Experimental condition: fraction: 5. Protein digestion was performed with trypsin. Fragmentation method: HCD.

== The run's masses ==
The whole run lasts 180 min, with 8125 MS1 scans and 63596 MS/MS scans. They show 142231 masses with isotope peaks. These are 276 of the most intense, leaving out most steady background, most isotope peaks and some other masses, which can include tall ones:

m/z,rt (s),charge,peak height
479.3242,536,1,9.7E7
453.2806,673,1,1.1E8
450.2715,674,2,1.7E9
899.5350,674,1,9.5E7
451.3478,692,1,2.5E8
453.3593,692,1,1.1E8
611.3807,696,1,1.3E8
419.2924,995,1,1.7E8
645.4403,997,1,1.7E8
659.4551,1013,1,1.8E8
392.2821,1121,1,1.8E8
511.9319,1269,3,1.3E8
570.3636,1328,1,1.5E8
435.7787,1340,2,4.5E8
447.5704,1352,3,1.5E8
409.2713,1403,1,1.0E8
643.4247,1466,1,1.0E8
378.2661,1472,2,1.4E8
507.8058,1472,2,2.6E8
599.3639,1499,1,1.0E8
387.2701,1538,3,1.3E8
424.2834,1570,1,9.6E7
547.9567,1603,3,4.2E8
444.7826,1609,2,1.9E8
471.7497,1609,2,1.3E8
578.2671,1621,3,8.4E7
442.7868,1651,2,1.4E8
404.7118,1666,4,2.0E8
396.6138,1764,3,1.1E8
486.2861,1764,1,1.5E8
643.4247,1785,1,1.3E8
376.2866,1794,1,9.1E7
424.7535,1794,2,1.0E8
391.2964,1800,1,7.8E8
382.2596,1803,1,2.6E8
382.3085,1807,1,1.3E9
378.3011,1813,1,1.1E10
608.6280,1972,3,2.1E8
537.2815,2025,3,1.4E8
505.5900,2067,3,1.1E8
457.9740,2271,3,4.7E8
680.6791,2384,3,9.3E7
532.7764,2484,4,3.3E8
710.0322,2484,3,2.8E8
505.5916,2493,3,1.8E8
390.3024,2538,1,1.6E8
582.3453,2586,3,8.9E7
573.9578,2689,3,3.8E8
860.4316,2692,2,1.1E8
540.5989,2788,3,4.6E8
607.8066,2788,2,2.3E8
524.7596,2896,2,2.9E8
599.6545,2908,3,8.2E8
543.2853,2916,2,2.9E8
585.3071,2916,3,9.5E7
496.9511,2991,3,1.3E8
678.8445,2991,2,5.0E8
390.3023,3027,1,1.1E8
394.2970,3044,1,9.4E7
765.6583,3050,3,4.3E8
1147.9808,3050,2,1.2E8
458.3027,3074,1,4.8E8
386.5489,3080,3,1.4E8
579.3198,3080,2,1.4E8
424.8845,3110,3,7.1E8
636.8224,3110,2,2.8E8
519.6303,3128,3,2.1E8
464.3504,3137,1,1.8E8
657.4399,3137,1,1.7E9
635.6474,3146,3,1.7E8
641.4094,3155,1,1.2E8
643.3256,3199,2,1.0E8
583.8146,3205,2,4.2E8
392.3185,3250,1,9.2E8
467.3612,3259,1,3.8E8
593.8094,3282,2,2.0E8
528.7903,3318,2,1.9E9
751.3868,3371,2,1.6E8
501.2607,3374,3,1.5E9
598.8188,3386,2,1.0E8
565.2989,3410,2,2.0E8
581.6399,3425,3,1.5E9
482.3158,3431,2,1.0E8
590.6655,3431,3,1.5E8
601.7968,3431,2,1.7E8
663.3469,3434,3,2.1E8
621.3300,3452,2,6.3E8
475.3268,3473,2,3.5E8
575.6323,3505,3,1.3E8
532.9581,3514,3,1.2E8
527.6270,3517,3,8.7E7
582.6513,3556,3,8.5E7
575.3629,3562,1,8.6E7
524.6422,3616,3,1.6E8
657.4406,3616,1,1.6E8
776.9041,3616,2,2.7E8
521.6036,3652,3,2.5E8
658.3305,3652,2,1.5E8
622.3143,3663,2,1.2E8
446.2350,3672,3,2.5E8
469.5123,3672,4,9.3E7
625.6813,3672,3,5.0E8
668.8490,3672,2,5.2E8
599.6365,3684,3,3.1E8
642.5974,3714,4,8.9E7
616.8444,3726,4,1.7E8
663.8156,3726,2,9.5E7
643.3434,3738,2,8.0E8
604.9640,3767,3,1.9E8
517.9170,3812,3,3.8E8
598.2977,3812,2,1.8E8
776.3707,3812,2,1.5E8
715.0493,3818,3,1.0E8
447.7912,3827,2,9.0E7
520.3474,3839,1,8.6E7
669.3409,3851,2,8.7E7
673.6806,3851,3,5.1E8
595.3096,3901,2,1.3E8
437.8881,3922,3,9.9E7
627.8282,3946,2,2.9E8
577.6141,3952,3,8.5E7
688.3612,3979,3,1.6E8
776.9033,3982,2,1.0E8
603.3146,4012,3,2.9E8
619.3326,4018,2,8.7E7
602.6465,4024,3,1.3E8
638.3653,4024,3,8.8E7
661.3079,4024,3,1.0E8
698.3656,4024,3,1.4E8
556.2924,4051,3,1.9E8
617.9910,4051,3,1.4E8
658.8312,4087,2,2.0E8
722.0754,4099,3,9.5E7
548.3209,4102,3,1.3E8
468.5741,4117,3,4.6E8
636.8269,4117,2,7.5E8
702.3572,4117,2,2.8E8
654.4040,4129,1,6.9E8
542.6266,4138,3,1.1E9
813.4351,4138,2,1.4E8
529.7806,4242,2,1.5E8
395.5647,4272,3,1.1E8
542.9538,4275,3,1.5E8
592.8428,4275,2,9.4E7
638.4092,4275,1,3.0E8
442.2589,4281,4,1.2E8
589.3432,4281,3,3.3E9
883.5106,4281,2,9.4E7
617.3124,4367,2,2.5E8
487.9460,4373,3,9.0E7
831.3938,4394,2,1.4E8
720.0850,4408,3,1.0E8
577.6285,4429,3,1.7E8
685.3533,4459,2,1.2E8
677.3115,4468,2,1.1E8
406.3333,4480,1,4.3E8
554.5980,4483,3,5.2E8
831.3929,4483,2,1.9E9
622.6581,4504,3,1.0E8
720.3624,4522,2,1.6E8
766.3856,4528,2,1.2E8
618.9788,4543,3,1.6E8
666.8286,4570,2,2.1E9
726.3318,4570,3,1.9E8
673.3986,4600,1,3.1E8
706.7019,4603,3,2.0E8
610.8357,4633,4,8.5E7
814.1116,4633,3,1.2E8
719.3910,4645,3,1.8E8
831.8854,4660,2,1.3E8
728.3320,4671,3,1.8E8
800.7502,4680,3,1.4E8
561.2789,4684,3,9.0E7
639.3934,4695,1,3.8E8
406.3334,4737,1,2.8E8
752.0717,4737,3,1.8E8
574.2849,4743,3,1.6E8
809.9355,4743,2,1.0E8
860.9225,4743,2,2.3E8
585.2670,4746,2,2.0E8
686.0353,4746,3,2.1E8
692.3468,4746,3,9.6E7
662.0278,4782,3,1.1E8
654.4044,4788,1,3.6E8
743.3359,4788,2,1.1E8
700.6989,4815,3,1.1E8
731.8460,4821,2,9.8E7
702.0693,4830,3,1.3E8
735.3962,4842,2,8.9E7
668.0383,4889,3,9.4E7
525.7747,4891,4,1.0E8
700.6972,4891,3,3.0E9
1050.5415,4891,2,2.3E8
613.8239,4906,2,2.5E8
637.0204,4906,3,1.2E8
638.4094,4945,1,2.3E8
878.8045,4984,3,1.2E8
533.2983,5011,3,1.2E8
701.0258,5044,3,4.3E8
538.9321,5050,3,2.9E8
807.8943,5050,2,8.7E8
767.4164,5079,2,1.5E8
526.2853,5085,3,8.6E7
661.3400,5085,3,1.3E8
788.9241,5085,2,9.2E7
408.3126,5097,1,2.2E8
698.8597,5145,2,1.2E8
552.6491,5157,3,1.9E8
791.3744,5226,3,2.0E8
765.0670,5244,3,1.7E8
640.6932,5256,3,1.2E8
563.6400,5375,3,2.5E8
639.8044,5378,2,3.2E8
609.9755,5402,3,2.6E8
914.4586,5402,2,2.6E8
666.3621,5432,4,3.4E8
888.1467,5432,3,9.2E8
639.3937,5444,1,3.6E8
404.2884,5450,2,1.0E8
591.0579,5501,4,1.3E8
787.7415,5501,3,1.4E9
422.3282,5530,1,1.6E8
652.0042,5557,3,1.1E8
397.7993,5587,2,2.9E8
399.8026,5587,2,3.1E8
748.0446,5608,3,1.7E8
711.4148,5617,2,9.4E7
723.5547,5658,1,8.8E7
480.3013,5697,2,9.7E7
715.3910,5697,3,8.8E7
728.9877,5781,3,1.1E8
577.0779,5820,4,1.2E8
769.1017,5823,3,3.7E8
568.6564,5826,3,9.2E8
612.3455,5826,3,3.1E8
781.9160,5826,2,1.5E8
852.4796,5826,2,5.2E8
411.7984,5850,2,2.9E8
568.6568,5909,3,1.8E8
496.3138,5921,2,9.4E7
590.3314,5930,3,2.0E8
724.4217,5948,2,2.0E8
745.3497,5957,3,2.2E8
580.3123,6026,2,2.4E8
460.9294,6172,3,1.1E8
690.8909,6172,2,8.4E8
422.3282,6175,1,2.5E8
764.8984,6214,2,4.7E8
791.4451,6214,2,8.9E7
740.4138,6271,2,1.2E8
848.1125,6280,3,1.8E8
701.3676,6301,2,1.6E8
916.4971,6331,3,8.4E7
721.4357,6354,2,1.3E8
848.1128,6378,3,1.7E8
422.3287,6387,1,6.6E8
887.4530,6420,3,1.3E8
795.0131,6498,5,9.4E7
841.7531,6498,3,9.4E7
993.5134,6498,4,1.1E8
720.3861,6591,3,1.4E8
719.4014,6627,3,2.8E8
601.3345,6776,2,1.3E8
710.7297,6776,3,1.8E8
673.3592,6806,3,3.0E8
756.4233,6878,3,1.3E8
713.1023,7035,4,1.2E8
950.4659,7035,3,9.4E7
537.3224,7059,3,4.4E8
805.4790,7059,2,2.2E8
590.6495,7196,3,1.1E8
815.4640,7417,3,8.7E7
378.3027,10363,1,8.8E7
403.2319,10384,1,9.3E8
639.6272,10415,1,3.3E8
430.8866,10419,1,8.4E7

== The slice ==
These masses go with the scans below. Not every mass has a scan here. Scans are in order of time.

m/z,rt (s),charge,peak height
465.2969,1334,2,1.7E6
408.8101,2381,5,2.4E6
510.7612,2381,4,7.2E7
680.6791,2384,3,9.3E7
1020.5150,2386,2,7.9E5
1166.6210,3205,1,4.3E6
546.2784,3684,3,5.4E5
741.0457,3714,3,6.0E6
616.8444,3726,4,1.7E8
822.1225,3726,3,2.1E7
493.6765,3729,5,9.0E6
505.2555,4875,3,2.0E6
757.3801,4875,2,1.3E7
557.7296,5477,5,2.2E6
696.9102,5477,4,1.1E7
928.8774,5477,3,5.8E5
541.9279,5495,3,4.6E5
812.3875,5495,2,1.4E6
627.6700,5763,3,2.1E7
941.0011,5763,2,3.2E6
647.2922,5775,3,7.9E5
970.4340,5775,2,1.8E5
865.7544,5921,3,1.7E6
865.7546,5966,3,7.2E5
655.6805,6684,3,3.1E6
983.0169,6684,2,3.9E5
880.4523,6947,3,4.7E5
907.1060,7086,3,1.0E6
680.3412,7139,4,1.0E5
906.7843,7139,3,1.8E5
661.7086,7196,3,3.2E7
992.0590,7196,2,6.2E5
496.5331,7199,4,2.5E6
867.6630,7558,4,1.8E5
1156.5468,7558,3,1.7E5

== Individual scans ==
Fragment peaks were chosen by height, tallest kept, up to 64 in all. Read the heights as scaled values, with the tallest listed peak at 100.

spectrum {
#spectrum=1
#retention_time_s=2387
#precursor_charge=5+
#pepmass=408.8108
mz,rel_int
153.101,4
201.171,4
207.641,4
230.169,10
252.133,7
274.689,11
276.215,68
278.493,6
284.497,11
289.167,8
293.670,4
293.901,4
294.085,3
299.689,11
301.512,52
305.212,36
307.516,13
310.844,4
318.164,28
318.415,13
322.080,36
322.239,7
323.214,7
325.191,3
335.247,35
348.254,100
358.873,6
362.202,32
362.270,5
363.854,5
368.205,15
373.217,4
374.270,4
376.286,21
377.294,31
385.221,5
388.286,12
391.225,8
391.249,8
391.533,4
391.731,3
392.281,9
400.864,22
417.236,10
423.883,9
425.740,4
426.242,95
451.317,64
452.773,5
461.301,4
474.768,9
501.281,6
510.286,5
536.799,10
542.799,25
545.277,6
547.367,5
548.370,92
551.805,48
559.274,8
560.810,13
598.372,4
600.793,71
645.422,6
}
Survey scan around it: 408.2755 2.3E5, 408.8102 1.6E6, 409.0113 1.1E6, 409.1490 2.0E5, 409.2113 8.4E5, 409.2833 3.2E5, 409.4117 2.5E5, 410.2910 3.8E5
Annotated peaks:
426.242,b5-H3PO4++
548.370,y2+
600.793,b8-H3PO4++
451.317,y1+
305.212,cleaved tag
274.689,y2++
299.689,b2++
474.768,b6-H3PO4++
559.274,b7++
323.214,y3++
645.422,y3+
510.286,b7-H3PO4++
598.372,b2+
391.731,b4++
Candidate peptides: {"[+304.2071]-HRPSS[+79.9663]PAT[+79.9663]PPPK[+304.2071]": "95%"}

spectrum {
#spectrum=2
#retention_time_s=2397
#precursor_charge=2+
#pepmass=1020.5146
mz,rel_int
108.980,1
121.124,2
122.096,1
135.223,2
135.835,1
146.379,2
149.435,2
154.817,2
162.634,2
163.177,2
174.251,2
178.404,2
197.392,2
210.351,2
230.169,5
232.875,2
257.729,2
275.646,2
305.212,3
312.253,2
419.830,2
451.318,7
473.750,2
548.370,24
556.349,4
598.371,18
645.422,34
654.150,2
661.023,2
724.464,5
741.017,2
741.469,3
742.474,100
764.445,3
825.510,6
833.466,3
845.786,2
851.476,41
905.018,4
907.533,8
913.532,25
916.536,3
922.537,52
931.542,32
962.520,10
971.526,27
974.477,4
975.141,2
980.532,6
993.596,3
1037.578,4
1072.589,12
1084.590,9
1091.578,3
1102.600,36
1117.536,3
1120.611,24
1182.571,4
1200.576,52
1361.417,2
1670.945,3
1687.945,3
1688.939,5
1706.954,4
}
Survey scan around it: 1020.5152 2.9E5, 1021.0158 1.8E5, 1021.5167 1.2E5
Same neutral mass as scan 1, in a different charge state and at about the same time. Recurring here: that scan's b2+, y1+, y2+ and y3+.
Annotated peaks:
742.474,y4+
1200.576,b8-H3PO4+
851.476,b5-H3PO4+
645.422,y3+
971.526,precursor-H3PO4++
548.370,y2+
598.371,b2+
451.318,y1+
825.510,y5-H3PO4+
724.464,y4-H2O+
305.212,cleaved tag
1117.536,b7+
764.445,b4-H2O+
993.596,y7-H3PO4+
1091.578,y7+
Candidate peptides: {"[+304.2071]-HRPSS[+79.9663]PAT[+79.9663]PPPK[+304.2071]": "85%", "[+304.2071]-HRPS[+79.9663]SPAT[+79.9663]PPPK[+304.2071]": "15%"}
Positional isomers that this scan does not fully resolve.

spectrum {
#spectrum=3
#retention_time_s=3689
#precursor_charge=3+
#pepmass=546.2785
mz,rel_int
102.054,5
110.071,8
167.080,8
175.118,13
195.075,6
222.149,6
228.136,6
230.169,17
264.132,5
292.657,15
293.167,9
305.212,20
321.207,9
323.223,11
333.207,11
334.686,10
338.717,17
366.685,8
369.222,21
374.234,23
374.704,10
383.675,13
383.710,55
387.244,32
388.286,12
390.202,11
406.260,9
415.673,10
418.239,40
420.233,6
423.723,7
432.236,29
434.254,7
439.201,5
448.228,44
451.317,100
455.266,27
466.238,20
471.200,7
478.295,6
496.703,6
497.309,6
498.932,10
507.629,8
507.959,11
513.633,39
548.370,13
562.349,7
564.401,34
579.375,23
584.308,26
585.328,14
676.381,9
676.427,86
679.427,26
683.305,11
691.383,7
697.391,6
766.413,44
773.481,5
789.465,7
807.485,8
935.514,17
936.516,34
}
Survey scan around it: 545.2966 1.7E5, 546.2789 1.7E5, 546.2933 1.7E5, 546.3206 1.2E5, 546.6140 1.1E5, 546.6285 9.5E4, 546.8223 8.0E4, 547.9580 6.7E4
Annotated peaks:
451.317,y1+
936.516,y5-H2O+
564.401,y2+
679.427,y3+
305.212,cleaved tag
585.328,b3-H3PO4+
683.305,b3+
807.485,y4+
Candidate peptides: {"[+304.2071]-S[+79.9663]PNM[+15.9949]QDLK[+304.2071]": "99%"}

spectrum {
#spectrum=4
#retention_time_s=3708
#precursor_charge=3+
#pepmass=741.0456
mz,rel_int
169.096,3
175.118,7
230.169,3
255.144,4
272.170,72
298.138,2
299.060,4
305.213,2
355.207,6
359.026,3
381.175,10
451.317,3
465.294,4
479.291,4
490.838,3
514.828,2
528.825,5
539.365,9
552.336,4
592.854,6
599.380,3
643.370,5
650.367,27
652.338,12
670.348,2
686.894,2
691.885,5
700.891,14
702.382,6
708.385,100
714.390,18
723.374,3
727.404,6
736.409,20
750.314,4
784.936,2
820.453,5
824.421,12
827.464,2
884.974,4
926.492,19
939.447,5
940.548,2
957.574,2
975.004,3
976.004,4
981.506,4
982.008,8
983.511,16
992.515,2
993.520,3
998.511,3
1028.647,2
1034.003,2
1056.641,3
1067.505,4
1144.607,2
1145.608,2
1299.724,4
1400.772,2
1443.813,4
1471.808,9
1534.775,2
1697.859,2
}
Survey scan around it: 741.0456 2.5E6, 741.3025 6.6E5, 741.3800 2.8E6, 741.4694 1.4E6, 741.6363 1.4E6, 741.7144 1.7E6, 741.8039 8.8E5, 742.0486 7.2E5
Annotated peaks:
708.385,precursor-H3PO4+++
272.170,y2+
650.367,b9++
736.409,b11++
926.492,b15-H3PO4++
700.891,b10++
824.421,y8-H3PO4+
652.338,y6-H3PO4+
1471.808,b11+
175.118,y1+
355.207,y3-H3PO4+
727.404,b11-H2O++
592.854,b8++
528.825,b7++
939.447,y9-H3PO4+
820.453,b13++
691.885,b10-H2O++
1443.813,a11+
255.144,y2-NH3+
479.291,b6++
750.314,y6+
884.974,b14++
1067.505,y10-H3PO4+
1299.724,b9+
169.096,int(PA)
1056.641,b7+
723.374,y7-H3PO4+
1028.647,a7+
957.574,b6+
305.213,cleaved tag
298.138,int(PAE)
1534.775,y15-H3PO4+
784.936,b12++
1400.772,b10+
827.464,b5-NH3+
940.548,b6-NH3+
Candidate peptides: {"[+304.2071]-QRPASLVQDTAPAET[+79.9663]PR": "99%"}

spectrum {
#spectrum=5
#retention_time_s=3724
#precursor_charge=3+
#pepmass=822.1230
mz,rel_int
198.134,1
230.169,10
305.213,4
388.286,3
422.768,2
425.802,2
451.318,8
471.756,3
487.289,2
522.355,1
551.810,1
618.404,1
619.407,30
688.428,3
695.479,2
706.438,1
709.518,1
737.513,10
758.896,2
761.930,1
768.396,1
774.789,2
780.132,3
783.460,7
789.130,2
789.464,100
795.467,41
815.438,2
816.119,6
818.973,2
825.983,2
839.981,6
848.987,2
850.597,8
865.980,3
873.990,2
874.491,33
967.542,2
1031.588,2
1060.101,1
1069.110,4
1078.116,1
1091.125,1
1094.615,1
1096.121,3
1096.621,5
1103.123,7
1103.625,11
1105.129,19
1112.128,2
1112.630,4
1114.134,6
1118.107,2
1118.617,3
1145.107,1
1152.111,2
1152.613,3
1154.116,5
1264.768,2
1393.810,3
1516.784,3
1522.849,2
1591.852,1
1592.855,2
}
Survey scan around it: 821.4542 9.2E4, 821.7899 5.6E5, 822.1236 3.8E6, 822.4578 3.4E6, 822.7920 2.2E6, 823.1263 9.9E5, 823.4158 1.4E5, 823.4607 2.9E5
Annotated peaks:
789.464,precursor-H3PO4+++
874.491,b10-H3PO4++
619.407,y3+
737.513,b1+
451.318,y1+
850.597,b2+
816.119,precursor-H2O+++
839.981,b9++
305.213,cleaved tag
1516.784,y11-H3PO4+
1393.810,b7+
688.428,y4-H3PO4+
471.756,y5++
1522.849,b8+
758.896,y11-H3PO4++
1264.768,b6+
422.768,y5-H3PO4++
815.438,y12-H3PO4++
487.289,y6-H3PO4++
425.802,b2++
768.396,y4-H2O+
551.810,y7-H3PO4++
709.518,a1+
522.355,y2+
761.930,b8++
Candidate peptides: {"[+304.2071]-K[+304.2071]LPTSEEERS[+79.9663]PAK[+304.2071]": "99%"}

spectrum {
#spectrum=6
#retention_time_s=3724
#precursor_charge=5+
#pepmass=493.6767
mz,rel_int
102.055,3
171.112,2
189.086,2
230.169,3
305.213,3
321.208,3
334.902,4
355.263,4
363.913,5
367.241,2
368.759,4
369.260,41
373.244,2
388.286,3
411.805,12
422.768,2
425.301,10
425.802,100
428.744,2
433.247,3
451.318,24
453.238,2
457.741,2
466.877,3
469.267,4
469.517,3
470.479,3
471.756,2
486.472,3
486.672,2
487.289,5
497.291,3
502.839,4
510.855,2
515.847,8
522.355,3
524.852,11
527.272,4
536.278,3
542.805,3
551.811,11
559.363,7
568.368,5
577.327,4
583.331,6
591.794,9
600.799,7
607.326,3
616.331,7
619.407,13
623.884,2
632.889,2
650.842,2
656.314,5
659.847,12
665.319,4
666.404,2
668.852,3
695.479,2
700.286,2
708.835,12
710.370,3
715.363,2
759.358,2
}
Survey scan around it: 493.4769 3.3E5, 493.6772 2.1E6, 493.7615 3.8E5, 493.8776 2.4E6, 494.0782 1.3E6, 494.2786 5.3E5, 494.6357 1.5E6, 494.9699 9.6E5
Same neutral mass as scan 5, in a different charge state and at about the same time. Shared peaks include scan 5's b2++, y1+, y2+, y3+ and y5++.
Annotated peaks:
425.802,b2++
369.260,b1++
451.318,y1+
619.407,y3+
708.835,y9++
659.847,y9-H3PO4++
551.811,y7-H3PO4++
524.852,b4++
591.794,y7-H2O++
515.847,b4-H2O++
600.799,y7++
616.331,y8-H3PO4++
559.363,b5-H2O++
487.289,y6-H3PO4++
568.368,b5++
656.314,y8-H2O++
665.319,y8++
527.272,y6-H2O++
305.213,cleaved tag
522.355,y2+
102.055,Imm-E
710.370,y10-H3PO4++
536.278,y6++
759.358,y10++
632.889,b6++
623.884,b6-H2O++
189.086,int(TS)
422.768,y5-H3PO4++
471.756,y5++
Candidate peptides: {"[+304.2071]-K[+304.2071]LPTSEEERS[+79.9663]PAK[+304.2071]": "99%"}

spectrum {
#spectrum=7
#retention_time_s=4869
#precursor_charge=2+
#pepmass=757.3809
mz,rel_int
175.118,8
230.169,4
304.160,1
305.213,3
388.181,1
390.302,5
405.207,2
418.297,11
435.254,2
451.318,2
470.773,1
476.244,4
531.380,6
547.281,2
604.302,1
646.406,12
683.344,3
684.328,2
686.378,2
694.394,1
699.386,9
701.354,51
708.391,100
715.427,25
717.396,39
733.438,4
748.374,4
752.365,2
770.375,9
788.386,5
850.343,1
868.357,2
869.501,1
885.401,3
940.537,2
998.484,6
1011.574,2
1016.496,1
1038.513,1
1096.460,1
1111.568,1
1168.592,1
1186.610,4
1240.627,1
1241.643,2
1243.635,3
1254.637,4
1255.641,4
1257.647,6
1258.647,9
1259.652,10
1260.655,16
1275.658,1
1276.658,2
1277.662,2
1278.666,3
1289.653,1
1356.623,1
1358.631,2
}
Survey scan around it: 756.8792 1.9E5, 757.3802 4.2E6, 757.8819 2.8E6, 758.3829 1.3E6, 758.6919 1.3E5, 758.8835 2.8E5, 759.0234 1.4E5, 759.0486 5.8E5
Annotated peaks:
708.391,precursor-H3PO4++
701.354,y7+
715.427,b4-H3PO4+
646.406,b3+
418.297,b1+
770.375,y8-H3PO4+
175.118,y1+
531.380,b2+
998.484,y10-H3PO4+
390.302,a1+
748.374,precursor-H2O++
476.244,y4+
885.401,y9-H3PO4+
305.213,cleaved tag
683.344,y7-H2O+
547.281,y5+
868.357,y8+
940.537,b7-H3PO4+
405.207,y3+
684.328,y7-NH3+
1011.574,b8-H3PO4+
304.160,y2+
604.302,y6+
1038.513,b7+
869.501,b6-H3PO4+
388.181,y3-NH3+
1096.460,y10+
850.343,y8-H2O+
Candidate peptides: {"[+304.2071]-LLDS[+79.9663]PGAATER": "99%"}

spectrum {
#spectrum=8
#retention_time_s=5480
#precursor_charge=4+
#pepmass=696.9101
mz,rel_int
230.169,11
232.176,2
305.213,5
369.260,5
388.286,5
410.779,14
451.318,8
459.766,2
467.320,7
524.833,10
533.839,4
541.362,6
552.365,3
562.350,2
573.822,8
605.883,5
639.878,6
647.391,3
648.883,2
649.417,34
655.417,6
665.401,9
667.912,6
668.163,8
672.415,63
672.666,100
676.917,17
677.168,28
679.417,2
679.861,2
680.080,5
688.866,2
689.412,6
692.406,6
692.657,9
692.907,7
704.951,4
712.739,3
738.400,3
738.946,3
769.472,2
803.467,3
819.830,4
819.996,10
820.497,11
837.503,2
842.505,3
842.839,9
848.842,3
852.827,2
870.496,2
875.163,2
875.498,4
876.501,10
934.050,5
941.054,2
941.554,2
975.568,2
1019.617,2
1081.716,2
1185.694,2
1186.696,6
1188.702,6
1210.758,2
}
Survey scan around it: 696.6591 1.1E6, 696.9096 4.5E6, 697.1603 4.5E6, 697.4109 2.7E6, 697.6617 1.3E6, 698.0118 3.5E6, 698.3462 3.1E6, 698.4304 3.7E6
Annotated peaks:
672.666,precursor-H3PO4++++ M+1
672.415,precursor-H3PO4++++
649.417,y3+
410.779,b2-H3PO4++
820.497,y9++ M+1
524.833,b4-H3PO4++
819.996,y9++
692.657,precursor-NH3++++
451.318,y1+
573.822,b4++
692.907,precursor-NH3++++ M+1
467.320,b3-H3PO4++
692.406,precursor-H2O++++
541.362,y4++
689.412,b7-H3PO4++
655.417,y6++
639.878,b6-H3PO4++
305.213,cleaved tag
369.260,b1++
605.883,y5++
934.050,y11++
704.951,y7++
712.739,b10+++
738.400,b7++
803.467,b9-H3PO4++
738.946,b8-H3PO4++
552.365,y2+
975.568,y12-H3PO4++
688.866,b6++
562.350,int(EK[+304.2071])
769.472,y8++
459.766,b2++
1081.716,y4+
1210.758,y5+
679.861,b6-H2O++
1019.617,b10-H3PO4++
Candidate peptides: {"[+304.2071]-K[+304.2071]T[+79.9663]LDTEVVEK[+304.2071]PTK[+304.2071]": "99%"}

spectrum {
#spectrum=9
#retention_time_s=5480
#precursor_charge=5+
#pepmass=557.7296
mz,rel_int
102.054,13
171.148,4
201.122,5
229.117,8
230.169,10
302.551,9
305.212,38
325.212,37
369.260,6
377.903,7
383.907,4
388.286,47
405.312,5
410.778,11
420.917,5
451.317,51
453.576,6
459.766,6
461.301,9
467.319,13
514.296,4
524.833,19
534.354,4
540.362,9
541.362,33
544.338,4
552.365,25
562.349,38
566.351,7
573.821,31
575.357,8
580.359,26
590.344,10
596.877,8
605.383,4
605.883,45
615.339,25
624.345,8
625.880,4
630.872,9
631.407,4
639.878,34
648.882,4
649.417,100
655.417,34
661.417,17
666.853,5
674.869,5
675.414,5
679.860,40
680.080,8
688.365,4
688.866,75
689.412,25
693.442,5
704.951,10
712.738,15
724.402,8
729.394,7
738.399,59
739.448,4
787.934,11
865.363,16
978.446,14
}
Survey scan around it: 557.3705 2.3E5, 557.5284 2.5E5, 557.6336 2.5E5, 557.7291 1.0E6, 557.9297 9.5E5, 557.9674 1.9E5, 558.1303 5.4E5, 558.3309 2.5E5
Same neutral mass as scan 8, at another charge and at about the same time. Recurring here: that scan's b10+++, y1+, y2+, y3+, y4++, y5++, y6++ and y7++.
Annotated peaks:
649.417,y3+
688.866,b6++
738.399,b7++
451.317,y1+
605.883,y5++
679.860,b6-H2O++
562.349,int(EK[+304.2071])
305.212,cleaved tag
325.212,y3++
655.417,y6++
639.878,b6-H3PO4++
541.362,y4++
573.821,b4++
615.339,b5-H2O++
552.365,y2+
689.412,b7-H3PO4++
524.833,b4-H3PO4++
661.417,int(VEK[+304.2071])
712.738,b10+++
102.054,Imm-E
467.319,b3-H3PO4++
410.778,b2-H3PO4++
787.934,b8++
704.951,y7++
596.877,y5-H2O++
229.117,int(LD)
624.345,b5++
575.357,b5-H3PO4++
729.394,b7-H2O++
369.260,b1++
459.766,b2++
201.122,int(LD-CO)
631.407,y3-H2O+
544.338,int(EK[+304.2071]-H2O)
534.354,y2-H2O+
Candidate peptides: {"[+304.2071]-K[+304.2071]T[+79.9663]LDTEVVEK[+304.2071]PTK[+304.2071]": "99%"}

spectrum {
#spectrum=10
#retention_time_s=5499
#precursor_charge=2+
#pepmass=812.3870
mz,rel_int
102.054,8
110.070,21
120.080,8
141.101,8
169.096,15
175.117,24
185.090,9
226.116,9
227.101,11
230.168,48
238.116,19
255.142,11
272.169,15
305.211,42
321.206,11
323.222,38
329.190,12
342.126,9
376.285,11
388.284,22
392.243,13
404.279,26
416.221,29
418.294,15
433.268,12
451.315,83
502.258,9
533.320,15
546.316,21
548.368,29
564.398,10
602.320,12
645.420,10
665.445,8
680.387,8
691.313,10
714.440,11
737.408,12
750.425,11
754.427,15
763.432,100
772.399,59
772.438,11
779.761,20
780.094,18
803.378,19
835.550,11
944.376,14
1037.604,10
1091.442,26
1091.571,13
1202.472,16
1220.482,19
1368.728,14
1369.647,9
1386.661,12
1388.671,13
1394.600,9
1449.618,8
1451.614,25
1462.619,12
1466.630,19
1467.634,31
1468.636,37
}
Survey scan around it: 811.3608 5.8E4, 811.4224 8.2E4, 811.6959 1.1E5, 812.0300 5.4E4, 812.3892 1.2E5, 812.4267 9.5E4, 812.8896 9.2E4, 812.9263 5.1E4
Annotated peaks:
305.211,cleaved tag
416.221,y4+
404.279,b1+
1091.442,y9+
175.117,y1+
803.378,precursor-H2O++
1220.482,y10+
1202.472,y10-H2O+
533.320,b2+
272.169,y2+
944.376,y8+
737.408,b4+
329.190,y3+
376.285,a1+
255.142,y2-NH3+
680.387,b3+
120.080,Imm-F
102.054,Imm-E
Candidate peptides: {"[+304.2071]-VEFGVY[+79.9663]ESGPR": "99%"}

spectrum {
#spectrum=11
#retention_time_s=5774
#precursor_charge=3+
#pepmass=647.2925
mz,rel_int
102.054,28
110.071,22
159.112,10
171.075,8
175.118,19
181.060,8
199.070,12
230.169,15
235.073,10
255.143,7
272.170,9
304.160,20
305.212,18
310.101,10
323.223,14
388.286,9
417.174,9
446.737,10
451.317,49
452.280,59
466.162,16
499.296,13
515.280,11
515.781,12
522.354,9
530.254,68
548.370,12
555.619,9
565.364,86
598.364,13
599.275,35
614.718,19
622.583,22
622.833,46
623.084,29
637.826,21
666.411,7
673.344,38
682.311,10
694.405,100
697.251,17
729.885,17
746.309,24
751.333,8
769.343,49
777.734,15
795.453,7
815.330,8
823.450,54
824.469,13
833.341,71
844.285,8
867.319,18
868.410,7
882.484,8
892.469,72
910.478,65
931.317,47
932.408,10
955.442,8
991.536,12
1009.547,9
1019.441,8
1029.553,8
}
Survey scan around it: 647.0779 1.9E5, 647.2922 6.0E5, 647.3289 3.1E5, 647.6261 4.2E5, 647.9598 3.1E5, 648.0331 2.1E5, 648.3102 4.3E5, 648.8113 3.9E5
Annotated peaks:
694.405,b3+
565.364,b2+
892.469,b5-H2O+
833.341,y7-H3PO4+
530.254,y4+
910.478,b5+
452.280,b1+
823.450,b4+
931.317,y7+
599.275,y5-H3PO4+
102.054,Imm-E
746.309,y6-H3PO4+
304.160,y2+
175.118,y1+
305.212,cleaved tag
867.319,y7-CH4SO+
697.251,y5+
466.162,y7++
991.536,b6-H2O+
235.073,int(SM[+15.9949])
932.408,y8-H3PO4+
1009.547,b6+
417.174,y7-H3PO4++
844.285,y6+
882.484,a5+
1019.441,y9-H3PO4+
795.453,a4+
666.411,a3+
Candidate peptides: {"[+304.2071]-FLEESVSM[+15.9949]S[+79.9663]PEER": "99%"}

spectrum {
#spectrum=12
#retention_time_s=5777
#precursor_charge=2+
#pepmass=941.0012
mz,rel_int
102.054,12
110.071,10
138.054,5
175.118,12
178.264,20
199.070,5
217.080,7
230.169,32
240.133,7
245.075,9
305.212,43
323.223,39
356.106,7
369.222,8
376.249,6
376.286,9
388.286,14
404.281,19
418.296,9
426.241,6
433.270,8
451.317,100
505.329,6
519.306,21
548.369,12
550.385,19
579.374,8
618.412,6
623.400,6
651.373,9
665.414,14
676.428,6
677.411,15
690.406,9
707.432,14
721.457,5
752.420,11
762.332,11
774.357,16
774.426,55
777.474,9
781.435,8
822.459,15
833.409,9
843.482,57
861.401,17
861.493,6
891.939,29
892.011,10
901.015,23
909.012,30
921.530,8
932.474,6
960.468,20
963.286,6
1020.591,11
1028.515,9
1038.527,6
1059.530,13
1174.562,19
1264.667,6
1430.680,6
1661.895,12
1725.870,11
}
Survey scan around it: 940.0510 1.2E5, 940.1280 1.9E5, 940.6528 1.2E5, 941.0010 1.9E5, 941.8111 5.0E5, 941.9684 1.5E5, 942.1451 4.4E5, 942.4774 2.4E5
Annotated peaks:
451.317,y1+
305.212,cleaved tag
519.306,b2+
960.468,b5+
1174.562,b7+
404.281,b1+
861.401,b4+
822.459,y4+
707.432,y3+
1059.530,b6+
1020.591,y6+
762.332,b3+
892.011,precursor-H3PO4++
833.409,a4+
690.406,y3-NH3+
376.286,a1+
921.530,y5+
579.374,y2+
1430.680,b9+
932.474,a5+
Candidate peptides: {"[+304.2071]-VDY[+79.9663]VVVDQQK[+304.2071]": "99%"}

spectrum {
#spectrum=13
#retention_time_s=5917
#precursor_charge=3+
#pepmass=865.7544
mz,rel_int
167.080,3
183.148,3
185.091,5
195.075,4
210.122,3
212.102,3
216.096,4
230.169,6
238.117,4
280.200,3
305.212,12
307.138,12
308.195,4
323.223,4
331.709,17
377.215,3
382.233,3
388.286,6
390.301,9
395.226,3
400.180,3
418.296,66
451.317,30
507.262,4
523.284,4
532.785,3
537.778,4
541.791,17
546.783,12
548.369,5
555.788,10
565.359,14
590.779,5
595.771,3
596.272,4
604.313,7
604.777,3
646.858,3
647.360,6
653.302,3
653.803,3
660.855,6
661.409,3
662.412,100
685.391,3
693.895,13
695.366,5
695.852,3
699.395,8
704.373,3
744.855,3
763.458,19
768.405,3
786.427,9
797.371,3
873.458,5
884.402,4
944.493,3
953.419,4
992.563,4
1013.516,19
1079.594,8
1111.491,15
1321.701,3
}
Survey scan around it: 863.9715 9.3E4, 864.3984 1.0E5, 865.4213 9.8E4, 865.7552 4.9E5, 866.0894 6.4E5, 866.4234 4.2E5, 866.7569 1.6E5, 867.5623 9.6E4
Annotated peaks:
662.412,y3+
418.296,b1+
451.317,y1+
763.458,y4+
331.709,y3++
1111.491,b8-H3PO4+
565.359,y2+
693.895,y10++
305.212,cleaved tag
786.427,b5-H3PO4+
390.301,a1+
699.395,b4-H3PO4+
1079.594,y7+
873.458,b6-H3PO4+
884.402,b5+
216.096,int(SQ)
953.419,b6-H2O+
308.195,int(PPL)
992.563,y6+
523.284,int(PPLSQ)
395.226,int(PPLS)
797.371,b4+
382.233,y4++
944.493,b7-H3PO4+
212.102,int(PN)
Candidate peptides: {"[+304.2071]-LPS[+79.9663]DSSAS[+79.9663]PPLSQTTPNK[+304.2071]": "95%"}

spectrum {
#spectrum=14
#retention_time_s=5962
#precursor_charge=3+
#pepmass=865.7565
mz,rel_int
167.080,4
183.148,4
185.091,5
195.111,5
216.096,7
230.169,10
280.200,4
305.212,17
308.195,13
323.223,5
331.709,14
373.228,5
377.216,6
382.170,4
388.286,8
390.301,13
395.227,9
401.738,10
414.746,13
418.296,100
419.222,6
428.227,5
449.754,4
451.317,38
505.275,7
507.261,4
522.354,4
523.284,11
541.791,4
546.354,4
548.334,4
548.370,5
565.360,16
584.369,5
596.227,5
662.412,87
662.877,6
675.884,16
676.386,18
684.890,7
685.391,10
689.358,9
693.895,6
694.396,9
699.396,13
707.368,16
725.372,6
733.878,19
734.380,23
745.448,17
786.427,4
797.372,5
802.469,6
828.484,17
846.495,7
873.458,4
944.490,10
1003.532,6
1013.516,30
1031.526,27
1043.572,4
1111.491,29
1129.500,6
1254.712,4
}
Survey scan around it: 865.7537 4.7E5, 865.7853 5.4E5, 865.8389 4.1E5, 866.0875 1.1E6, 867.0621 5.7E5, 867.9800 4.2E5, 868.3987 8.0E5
The same precursor as scan 13. A modification may sit on another residue here, which would move the fragments between the two sites. Recurring here: scan 13's b1+, b4+, y1+, y2+, y3+ and y3++.
Annotated peaks:
418.296,b1+
662.412,y3+
451.317,y1+
1111.491,b8-H2O+
1031.526,b8-H3PO4+
734.380,y10++ M+1
733.878,y10++
745.448,y4-H3PO4+
305.212,cleaved tag
565.360,y2+
331.709,y3++
308.195,int(PPL)
699.396,b4-H3PO4+
390.301,a1+
523.284,int(PPLSQ)
685.391,y10-H3PO4++ M+1
395.227,int(SPPL)
684.890,y10-H3PO4++
216.096,int(SQ)
846.495,y5-H3PO4+
1129.500,b8+
373.228,y4-H3PO4++
185.091,int(SP)
584.369,b3-H3PO4+
195.111,int(PP)
797.372,b4+
548.334,y2-NH3+
873.458,b6-H3PO4+
786.427,b5-H3PO4+
167.080,int(SP-H2O)
Candidate peptides: {"[+304.2071]-LPS[+79.9663]DSSASPPLSQTT[+79.9663]PNK[+304.2071]": "95%"}

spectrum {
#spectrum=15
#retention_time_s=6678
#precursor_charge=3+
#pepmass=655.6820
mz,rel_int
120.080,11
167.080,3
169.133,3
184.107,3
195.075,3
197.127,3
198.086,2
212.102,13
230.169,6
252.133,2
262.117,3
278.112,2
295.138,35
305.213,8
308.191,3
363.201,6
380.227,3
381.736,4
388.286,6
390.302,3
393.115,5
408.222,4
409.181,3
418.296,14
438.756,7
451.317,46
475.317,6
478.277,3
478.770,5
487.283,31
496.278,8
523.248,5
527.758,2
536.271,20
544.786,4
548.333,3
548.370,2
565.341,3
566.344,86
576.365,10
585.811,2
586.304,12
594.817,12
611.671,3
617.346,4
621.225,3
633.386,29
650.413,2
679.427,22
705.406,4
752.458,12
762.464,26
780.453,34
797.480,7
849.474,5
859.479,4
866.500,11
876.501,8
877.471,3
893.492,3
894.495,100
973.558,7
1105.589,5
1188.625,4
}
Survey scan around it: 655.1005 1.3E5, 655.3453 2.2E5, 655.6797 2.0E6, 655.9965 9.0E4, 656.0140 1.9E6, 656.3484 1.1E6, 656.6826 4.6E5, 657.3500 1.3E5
Annotated peaks:
894.495,b6+
566.344,y2+
451.317,y1+
780.453,b5+
487.283,y6-H3PO4++
633.386,b4+
762.464,y4-H3PO4+
679.427,y3+
536.271,y6++
418.296,b1+
212.102,int(NP)
752.458,a5+
866.500,a6+
120.080,Imm-F
576.365,b3+
305.213,cleaved tag
973.558,y6-H3PO4+
438.756,y5-H3PO4++
475.317,b2+
393.115,int(PNT[+79.9663])
1105.589,b8+
1188.625,b9-H3PO4+
381.736,y4-H3PO4++
548.333,y2-H2O+
621.225,int(PNT[+79.9663]LD)
184.107,int(NP-CO)
262.117,int(FN)
877.471,b6-NH3+
390.302,a1+
548.370,a3+
527.758,y6-NH3++
Candidate peptides: {"[+304.2071]-LGTGFNPNT[+79.9663]LDK[+304.2071]": "99%"}

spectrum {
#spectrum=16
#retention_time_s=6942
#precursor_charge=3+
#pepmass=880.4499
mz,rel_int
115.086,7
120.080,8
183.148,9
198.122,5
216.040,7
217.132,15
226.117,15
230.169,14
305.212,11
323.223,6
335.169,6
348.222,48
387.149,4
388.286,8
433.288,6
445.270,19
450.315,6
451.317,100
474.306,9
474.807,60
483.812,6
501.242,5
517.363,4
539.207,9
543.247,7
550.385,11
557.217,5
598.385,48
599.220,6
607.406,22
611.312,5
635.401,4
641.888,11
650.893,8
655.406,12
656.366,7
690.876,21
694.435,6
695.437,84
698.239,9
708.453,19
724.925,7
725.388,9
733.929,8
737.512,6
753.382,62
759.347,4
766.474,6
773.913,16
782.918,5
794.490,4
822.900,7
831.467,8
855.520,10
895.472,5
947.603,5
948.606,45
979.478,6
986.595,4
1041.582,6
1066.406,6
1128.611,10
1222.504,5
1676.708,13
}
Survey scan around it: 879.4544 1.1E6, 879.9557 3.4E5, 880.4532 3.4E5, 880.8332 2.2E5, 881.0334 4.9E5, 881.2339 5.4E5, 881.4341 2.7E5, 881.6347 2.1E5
Annotated peaks:
451.317,y1+
753.382,b4+
607.406,y3+
445.270,b2-H3PO4+
708.453,y4+
655.406,b4-H3PO4+
550.385,y2+
305.212,cleaved tag
1128.611,y8+
855.520,y5+
725.388,a4+
120.080,Imm-F
543.247,b2+
1041.582,y7+
387.149,int(PDSS)
Candidate peptides: {"[+304.2071]-GT[+79.9663]PIPDSSSTLASGEFTGVK[+304.2071]": "98%"}

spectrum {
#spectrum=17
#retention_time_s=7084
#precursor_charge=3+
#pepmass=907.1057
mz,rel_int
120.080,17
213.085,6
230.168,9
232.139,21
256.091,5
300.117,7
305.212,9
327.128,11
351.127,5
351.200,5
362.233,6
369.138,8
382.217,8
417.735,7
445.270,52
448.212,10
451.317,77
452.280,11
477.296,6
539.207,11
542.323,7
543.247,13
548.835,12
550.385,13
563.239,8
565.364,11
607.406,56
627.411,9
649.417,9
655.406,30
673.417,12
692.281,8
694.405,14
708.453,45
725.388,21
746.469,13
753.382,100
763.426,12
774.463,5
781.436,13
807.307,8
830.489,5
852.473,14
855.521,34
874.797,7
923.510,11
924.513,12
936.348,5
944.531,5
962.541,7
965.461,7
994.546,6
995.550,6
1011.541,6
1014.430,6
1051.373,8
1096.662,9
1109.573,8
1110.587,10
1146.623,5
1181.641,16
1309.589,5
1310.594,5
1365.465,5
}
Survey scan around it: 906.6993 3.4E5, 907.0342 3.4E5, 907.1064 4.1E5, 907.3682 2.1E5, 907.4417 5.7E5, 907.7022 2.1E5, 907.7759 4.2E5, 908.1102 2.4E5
Against scan 16, the neutral mass is about 79.97 Da heavier. Shared peaks include scan 16's b2+, b4+, y1+, y2+, y3+, y4+ and y5+.
Annotated peaks:
753.382,b4+
451.317,y1+
607.406,y3+
445.270,b2-H3PO4+
708.453,y4+
855.521,y5+
655.406,b4-H3PO4+
725.388,a4+
120.080,Imm-F
1181.641,y9-H3PO4+
550.385,y2+
543.247,b2+
305.212,cleaved tag
300.117,int(PDS)
542.323,b3-H3PO4+
965.461,b6+
213.085,int(PD)
362.233,b1+
1310.594,b10-H2O+ M+1
1309.589,b10-H2O+
Candidate peptides: {"[+304.2071]-GT[+79.9663]PIPDSSSTLAS[+79.9663]GEFTGVK[+304.2071]": "75%", "[+304.2071]-GT[+79.9663]PIPDS[+79.9663]SSTLASGEFTGVK[+304.2071]": "10%", "[+304.2071]-GT[+79.9663]PIPDSS[+79.9663]STLASGEFTGVK[+304.2071]": "5%", "[+304.2071]-GT[+79.9663]PIPDSSS[+79.9663]TLASGEFTGVK[+304.2071]": "5%"}
Positional isomers that this scan does not fully resolve.

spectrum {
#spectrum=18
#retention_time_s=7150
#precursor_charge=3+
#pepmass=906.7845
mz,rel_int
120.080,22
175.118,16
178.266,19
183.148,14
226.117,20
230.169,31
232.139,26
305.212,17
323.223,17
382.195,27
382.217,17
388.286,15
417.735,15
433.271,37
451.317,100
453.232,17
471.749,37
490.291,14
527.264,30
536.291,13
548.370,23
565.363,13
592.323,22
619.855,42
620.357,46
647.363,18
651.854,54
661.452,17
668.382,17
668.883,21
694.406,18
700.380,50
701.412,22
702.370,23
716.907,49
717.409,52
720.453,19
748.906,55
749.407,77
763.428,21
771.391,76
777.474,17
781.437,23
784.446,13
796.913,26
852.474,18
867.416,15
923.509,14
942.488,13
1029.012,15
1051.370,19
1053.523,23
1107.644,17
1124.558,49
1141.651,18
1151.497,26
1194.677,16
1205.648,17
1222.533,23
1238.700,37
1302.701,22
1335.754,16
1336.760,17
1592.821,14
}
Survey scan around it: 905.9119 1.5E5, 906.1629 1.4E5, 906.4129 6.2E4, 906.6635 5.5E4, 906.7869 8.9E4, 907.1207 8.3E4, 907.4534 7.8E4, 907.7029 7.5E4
Annotated peaks:
451.317,y1+
749.407,y10++ M+1
771.391,b5-H3PO4+
748.906,y10++
651.854,y8++
717.409,y10-CH4SO++ M+1
700.380,y9++
716.907,y10-CH4SO++
1124.558,b9-H3PO4+
620.357,y8-CH4SO++ M+1
619.855,y8-CH4SO++
433.271,b1+
1238.700,y8-CH4SO+
1151.497,b8+
1222.533,b9+
1053.523,b8-H3PO4+
702.370,b4+
120.080,Imm-F
1302.701,y8+
701.412,y3+
668.883,y9-CH4SO++ M+1
1141.651,y7-CH4SO+
1336.760,y9-CH4SO+ M+1
305.212,cleaved tag
668.382,y9-CH4SO++
1205.648,y7+
1335.754,y9-CH4SO+
490.291,b2+
784.446,y4-CH4SO+
Candidate peptides: {"[+304.2071]-QGPDS[+79.9663]PGQAPPPPFLM[+15.9949]SYK[+304.2071]": "99%"}

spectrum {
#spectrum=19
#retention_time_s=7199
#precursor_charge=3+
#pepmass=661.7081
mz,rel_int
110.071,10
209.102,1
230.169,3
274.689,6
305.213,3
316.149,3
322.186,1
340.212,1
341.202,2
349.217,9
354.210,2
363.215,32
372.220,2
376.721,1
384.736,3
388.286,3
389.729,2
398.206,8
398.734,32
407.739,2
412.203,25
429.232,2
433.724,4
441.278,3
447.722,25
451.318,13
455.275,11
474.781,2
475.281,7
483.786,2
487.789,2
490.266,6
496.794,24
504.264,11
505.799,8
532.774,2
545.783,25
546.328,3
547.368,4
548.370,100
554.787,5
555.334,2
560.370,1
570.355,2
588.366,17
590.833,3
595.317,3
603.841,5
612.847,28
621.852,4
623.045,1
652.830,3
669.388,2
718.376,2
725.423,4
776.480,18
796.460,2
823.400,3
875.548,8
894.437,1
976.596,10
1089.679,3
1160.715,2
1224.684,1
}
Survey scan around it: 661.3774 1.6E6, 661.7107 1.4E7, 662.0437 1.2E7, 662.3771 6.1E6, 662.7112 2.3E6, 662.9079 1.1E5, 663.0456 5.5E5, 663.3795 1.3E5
Annotated peaks:
548.370,y2+
363.215,b4-H3PO4++
398.734,b5-H3PO4++
612.847,b9-H3PO4++
545.783,b7-H2O++
447.722,b5++
412.203,b4++
776.480,y4+
588.366,b3-H3PO4+
451.318,y1+
455.275,b6-H3PO4++
504.264,b6++
976.596,y6+
110.071,Imm-H
505.799,b7-H3PO4++
875.548,y5+
475.281,b2-H3PO4+
274.689,y2++
554.787,b7++
725.423,b4-H3PO4+
1089.679,y7+
316.149,int(TVD)
305.213,cleaved tag
595.317,b8-H2O++
823.400,b4+
652.830,b9-H2O++
669.388,b10-H3PO4++
796.460,b5-H3PO4+
718.376,b10++
555.334,b8-H3PO4++
1160.715,y8+
429.232,int(LTVD)
894.437,b5+
1224.684,b9-H3PO4+
209.102,int(HA)
322.186,int(LHA)
Candidate peptides: {"[+304.2071]-T[+79.9663]SLHALTVDLPK[+304.2071]": "55%", "[+304.2071]-TS[+79.9663]LHALTVDLPK[+304.2071]": "45%"}
Positional isomers that this scan does not fully resolve.

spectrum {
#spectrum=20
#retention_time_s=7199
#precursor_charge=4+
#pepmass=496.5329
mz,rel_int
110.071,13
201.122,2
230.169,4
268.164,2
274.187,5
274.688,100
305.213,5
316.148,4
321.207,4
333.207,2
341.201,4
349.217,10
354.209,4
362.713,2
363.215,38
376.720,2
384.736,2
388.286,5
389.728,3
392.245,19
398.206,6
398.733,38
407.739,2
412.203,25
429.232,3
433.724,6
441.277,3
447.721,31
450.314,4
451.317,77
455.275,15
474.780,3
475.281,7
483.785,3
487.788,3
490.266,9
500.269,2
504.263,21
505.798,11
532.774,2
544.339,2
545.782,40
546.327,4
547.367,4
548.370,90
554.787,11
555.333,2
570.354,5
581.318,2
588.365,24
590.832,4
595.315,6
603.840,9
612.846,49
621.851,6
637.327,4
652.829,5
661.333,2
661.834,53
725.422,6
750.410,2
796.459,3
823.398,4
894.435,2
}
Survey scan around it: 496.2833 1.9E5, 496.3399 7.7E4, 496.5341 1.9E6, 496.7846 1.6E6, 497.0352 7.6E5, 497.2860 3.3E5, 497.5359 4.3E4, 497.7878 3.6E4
Annotated peaks:
274.688,y2++
548.370,y2+
451.317,y1+
661.834,b9++
612.846,b9-H3PO4++
545.782,b7-H2O++
363.215,b4-H3PO4++
398.733,b5-H3PO4++
447.721,b5++
412.203,b4++
588.365,b3-H3PO4+
504.263,b6++
455.275,b6-H3PO4++
110.071,Imm-H
554.787,b7++
505.798,b7-H3PO4++
475.281,b2-H3PO4+
595.315,b8-H2O++
725.422,b4-H3PO4+
652.829,b9-H2O++
305.213,cleaved tag
316.148,int(TVD)
823.398,b4+
796.459,b5-H3PO4+
429.232,int(LTVD)
555.333,b8-H3PO4++
201.122,int(TV)
894.435,b5+
Candidate peptides: {"[+304.2071]-TS[+79.9663]LHALTVDLPK[+304.2071]": "60%", "[+304.2071]-T[+79.9663]SLHALTVDLPK[+304.2071]": "40%"}
Positional isomers that this scan does not fully resolve.

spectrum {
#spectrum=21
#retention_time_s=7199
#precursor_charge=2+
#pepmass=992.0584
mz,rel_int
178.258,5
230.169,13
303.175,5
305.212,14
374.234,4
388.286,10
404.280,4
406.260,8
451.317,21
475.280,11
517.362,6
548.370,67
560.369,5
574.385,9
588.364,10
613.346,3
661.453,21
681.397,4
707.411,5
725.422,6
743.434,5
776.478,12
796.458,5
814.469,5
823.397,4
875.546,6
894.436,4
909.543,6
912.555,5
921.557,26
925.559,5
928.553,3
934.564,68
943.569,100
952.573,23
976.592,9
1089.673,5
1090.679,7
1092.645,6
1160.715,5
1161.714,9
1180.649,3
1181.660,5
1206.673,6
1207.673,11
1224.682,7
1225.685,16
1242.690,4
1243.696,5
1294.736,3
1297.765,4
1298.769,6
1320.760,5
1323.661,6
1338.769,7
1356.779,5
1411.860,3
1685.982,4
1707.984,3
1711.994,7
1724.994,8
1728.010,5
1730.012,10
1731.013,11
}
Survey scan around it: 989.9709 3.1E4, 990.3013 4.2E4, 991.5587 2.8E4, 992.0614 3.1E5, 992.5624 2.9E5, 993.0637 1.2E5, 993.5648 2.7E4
Annotated peaks:
548.370,y2+
451.317,y1+
661.453,y3+
305.212,cleaved tag
776.478,y4+
475.280,b2-H3PO4+
588.364,b3-H3PO4+
976.592,y6+
406.260,b1+
1224.682,b9-H3PO4+
909.543,b6-H3PO4+
725.422,b4-H3PO4+
875.546,y5+
796.458,b5-H3PO4+
1160.715,y8+
1089.673,y7+
894.436,b5+
1297.765,y9+
823.397,b4+
Candidate peptides: {"[+304.2071]-TS[+79.9663]LHALTVDLPK[+304.2071]": "98%"}

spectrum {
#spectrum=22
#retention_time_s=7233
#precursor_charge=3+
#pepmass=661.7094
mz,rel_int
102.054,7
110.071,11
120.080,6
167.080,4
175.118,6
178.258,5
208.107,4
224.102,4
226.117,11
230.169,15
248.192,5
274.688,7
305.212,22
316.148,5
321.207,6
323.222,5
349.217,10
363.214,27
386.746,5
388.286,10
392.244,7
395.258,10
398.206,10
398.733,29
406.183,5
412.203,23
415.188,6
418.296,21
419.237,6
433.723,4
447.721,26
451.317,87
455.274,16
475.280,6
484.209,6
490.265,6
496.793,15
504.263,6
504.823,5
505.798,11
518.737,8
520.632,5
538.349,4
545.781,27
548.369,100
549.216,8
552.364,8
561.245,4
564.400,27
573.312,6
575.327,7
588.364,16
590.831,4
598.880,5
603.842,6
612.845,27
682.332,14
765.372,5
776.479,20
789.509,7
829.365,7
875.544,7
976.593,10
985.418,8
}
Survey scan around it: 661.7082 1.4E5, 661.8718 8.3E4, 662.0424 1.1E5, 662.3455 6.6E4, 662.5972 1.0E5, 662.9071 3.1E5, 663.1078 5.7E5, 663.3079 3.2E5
The same neutral mass as scan 21, at another charge. A modification may sit on another residue here, which would move the fragments between the two sites. Recurring here: scan 21's y1+, y2+, y4+, y5+ and y6+.
Annotated peaks:
548.369,y2+
451.317,y1+
398.733,b5-H3PO4++
545.781,b7-H2O++
363.214,b4-H3PO4++
612.845,b9-H3PO4++
447.721,b5++
412.203,b4++
305.212,cleaved tag
776.479,y4+
455.274,b6-H3PO4++
588.364,b3-H3PO4+
505.798,b7-H3PO4++
110.071,Imm-H
976.593,y6+
274.688,y2++
875.544,y5+
504.263,b6++
475.280,b2-H3PO4+
316.148,int(TVD)
Candidate peptides: {"[+304.2071]-T[+79.9663]SLHALTVDLPK[+304.2071]": "55%", "[+304.2071]-TS[+79.9663]LHALTVDLPK[+304.2071]": "45%"}
Positional isomers that this scan does not fully resolve.

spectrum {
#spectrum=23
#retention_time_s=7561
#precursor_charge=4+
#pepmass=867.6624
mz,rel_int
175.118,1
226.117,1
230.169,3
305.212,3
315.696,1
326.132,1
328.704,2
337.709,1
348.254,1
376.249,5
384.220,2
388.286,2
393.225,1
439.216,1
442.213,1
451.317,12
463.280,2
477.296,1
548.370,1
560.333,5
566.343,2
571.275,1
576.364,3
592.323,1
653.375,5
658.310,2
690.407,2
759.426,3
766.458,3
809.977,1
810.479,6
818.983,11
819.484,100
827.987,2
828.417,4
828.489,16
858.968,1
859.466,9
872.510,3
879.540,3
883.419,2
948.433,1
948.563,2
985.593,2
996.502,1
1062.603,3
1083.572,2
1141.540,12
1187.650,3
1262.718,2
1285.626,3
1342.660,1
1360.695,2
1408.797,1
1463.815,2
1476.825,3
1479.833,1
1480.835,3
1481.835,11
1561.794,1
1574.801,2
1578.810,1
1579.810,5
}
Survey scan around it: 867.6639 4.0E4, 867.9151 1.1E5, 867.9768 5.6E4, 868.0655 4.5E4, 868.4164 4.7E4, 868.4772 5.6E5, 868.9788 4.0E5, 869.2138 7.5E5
Annotated peaks:
1141.540,y10+
376.249,b1+
560.333,b3-H3PO4+
828.417,y7+
305.212,cleaved tag
883.419,b5+
658.310,b3+
477.296,b2+
571.275,y10++
175.118,y1+
348.254,a1+
996.502,b6+
Candidate peptides: {"[+304.2071]-ATT[+79.9663]PQLTDVSEDLDQQSLPSEPEEALNR": "90%"}

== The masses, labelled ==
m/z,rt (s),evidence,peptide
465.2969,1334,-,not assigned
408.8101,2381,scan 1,[+304.2071]-HRPSS[+79.9663]PAT[+79.9663]PPPK[+304.2071]
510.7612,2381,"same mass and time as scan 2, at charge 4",[+304.2071]-HRPSS[+79.9663]PAT[+79.9663]PPPK[+304.2071] (site uncertain)
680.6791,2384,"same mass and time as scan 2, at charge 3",[+304.2071]-HRPSS[+79.9663]PAT[+79.9663]PPPK[+304.2071] (site uncertain)
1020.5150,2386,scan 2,[+304.2071]-HRPSS[+79.9663]PAT[+79.9663]PPPK[+304.2071] (site uncertain)
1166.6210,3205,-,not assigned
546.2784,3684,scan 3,[+304.2071]-S[+79.9663]PNM[+15.9949]QDLK[+304.2071]
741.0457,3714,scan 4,[+304.2071]-QRPASLVQDTAPAET[+79.9663]PR
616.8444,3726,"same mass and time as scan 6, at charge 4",[+304.2071]-K[+304.2071]LPTSEEERS[+79.9663]PAK[+304.2071]
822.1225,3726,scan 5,[+304.2071]-K[+304.2071]LPTSEEERS[+79.9663]PAK[+304.2071]
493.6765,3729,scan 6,[+304.2071]-K[+304.2071]LPTSEEERS[+79.9663]PAK[+304.2071]
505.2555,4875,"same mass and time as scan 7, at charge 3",[+304.2071]-LLDS[+79.9663]PGAATER
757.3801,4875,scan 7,[+304.2071]-LLDS[+79.9663]PGAATER
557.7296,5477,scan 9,[+304.2071]-K[+304.2071]T[+79.9663]LDTEVVEK[+304.2071]PTK[+304.2071]
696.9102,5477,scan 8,[+304.2071]-K[+304.2071]T[+79.9663]LDTEVVEK[+304.2071]PTK[+304.2071]
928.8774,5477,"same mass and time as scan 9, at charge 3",[+304.2071]-K[+304.2071]T[+79.9663]LDTEVVEK[+304.2071]PTK[+304.2071]
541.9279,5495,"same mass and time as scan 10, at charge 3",[+304.2071]-VEFGVY[+79.9663]ESGPR
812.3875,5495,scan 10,[+304.2071]-VEFGVY[+79.9663]ESGPR
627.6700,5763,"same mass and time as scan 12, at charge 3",[+304.2071]-VDY[+79.9663]VVVDQQK[+304.2071]
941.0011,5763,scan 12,[+304.2071]-VDY[+79.9663]VVVDQQK[+304.2071]
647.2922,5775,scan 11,[+304.2071]-FLEESVSM[+15.9949]S[+79.9663]PEER
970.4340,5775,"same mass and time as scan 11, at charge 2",[+304.2071]-FLEESVSM[+15.9949]S[+79.9663]PEER
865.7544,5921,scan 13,[+304.2071]-LPS[+79.9663]DSSAS[+79.9663]PPLSQTTPNK[+304.2071]
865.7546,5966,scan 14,[+304.2071]-LPS[+79.9663]DSSASPPLSQTT[+79.9663]PNK[+304.2071]
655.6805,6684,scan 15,[+304.2071]-LGTGFNPNT[+79.9663]LDK[+304.2071]
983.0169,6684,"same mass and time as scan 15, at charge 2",[+304.2071]-LGTGFNPNT[+79.9663]LDK[+304.2071]
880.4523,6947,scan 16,[+304.2071]-GT[+79.9663]PIPDSSSTLASGEFTGVK[+304.2071]
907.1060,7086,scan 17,[+304.2071]-GT[+79.9663]PIPDSSSTLAS[+79.9663]GEFTGVK[+304.2071] (site uncertain)
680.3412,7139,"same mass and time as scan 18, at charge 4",[+304.2071]-QGPDS[+79.9663]PGQAPPPPFLM[+15.9949]SYK[+304.2071]
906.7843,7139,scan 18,[+304.2071]-QGPDS[+79.9663]PGQAPPPPFLM[+15.9949]SYK[+304.2071]
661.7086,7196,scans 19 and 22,[+304.2071]-T[+79.9663]SLHALTVDLPK[+304.2071] (site uncertain)
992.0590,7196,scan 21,[+304.2071]-TS[+79.9663]LHALTVDLPK[+304.2071]
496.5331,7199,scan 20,[+304.2071]-TS[+79.9663]LHALTVDLPK[+304.2071] (site uncertain)
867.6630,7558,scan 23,[+304.2071]-ATT[+79.9663]PQLTDVSEDLDQQSLPSEPEEALNR
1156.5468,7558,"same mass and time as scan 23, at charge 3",[+304.2071]-ATT[+79.9663]PQLTDVSEDLDQQSLPSEPEEALNR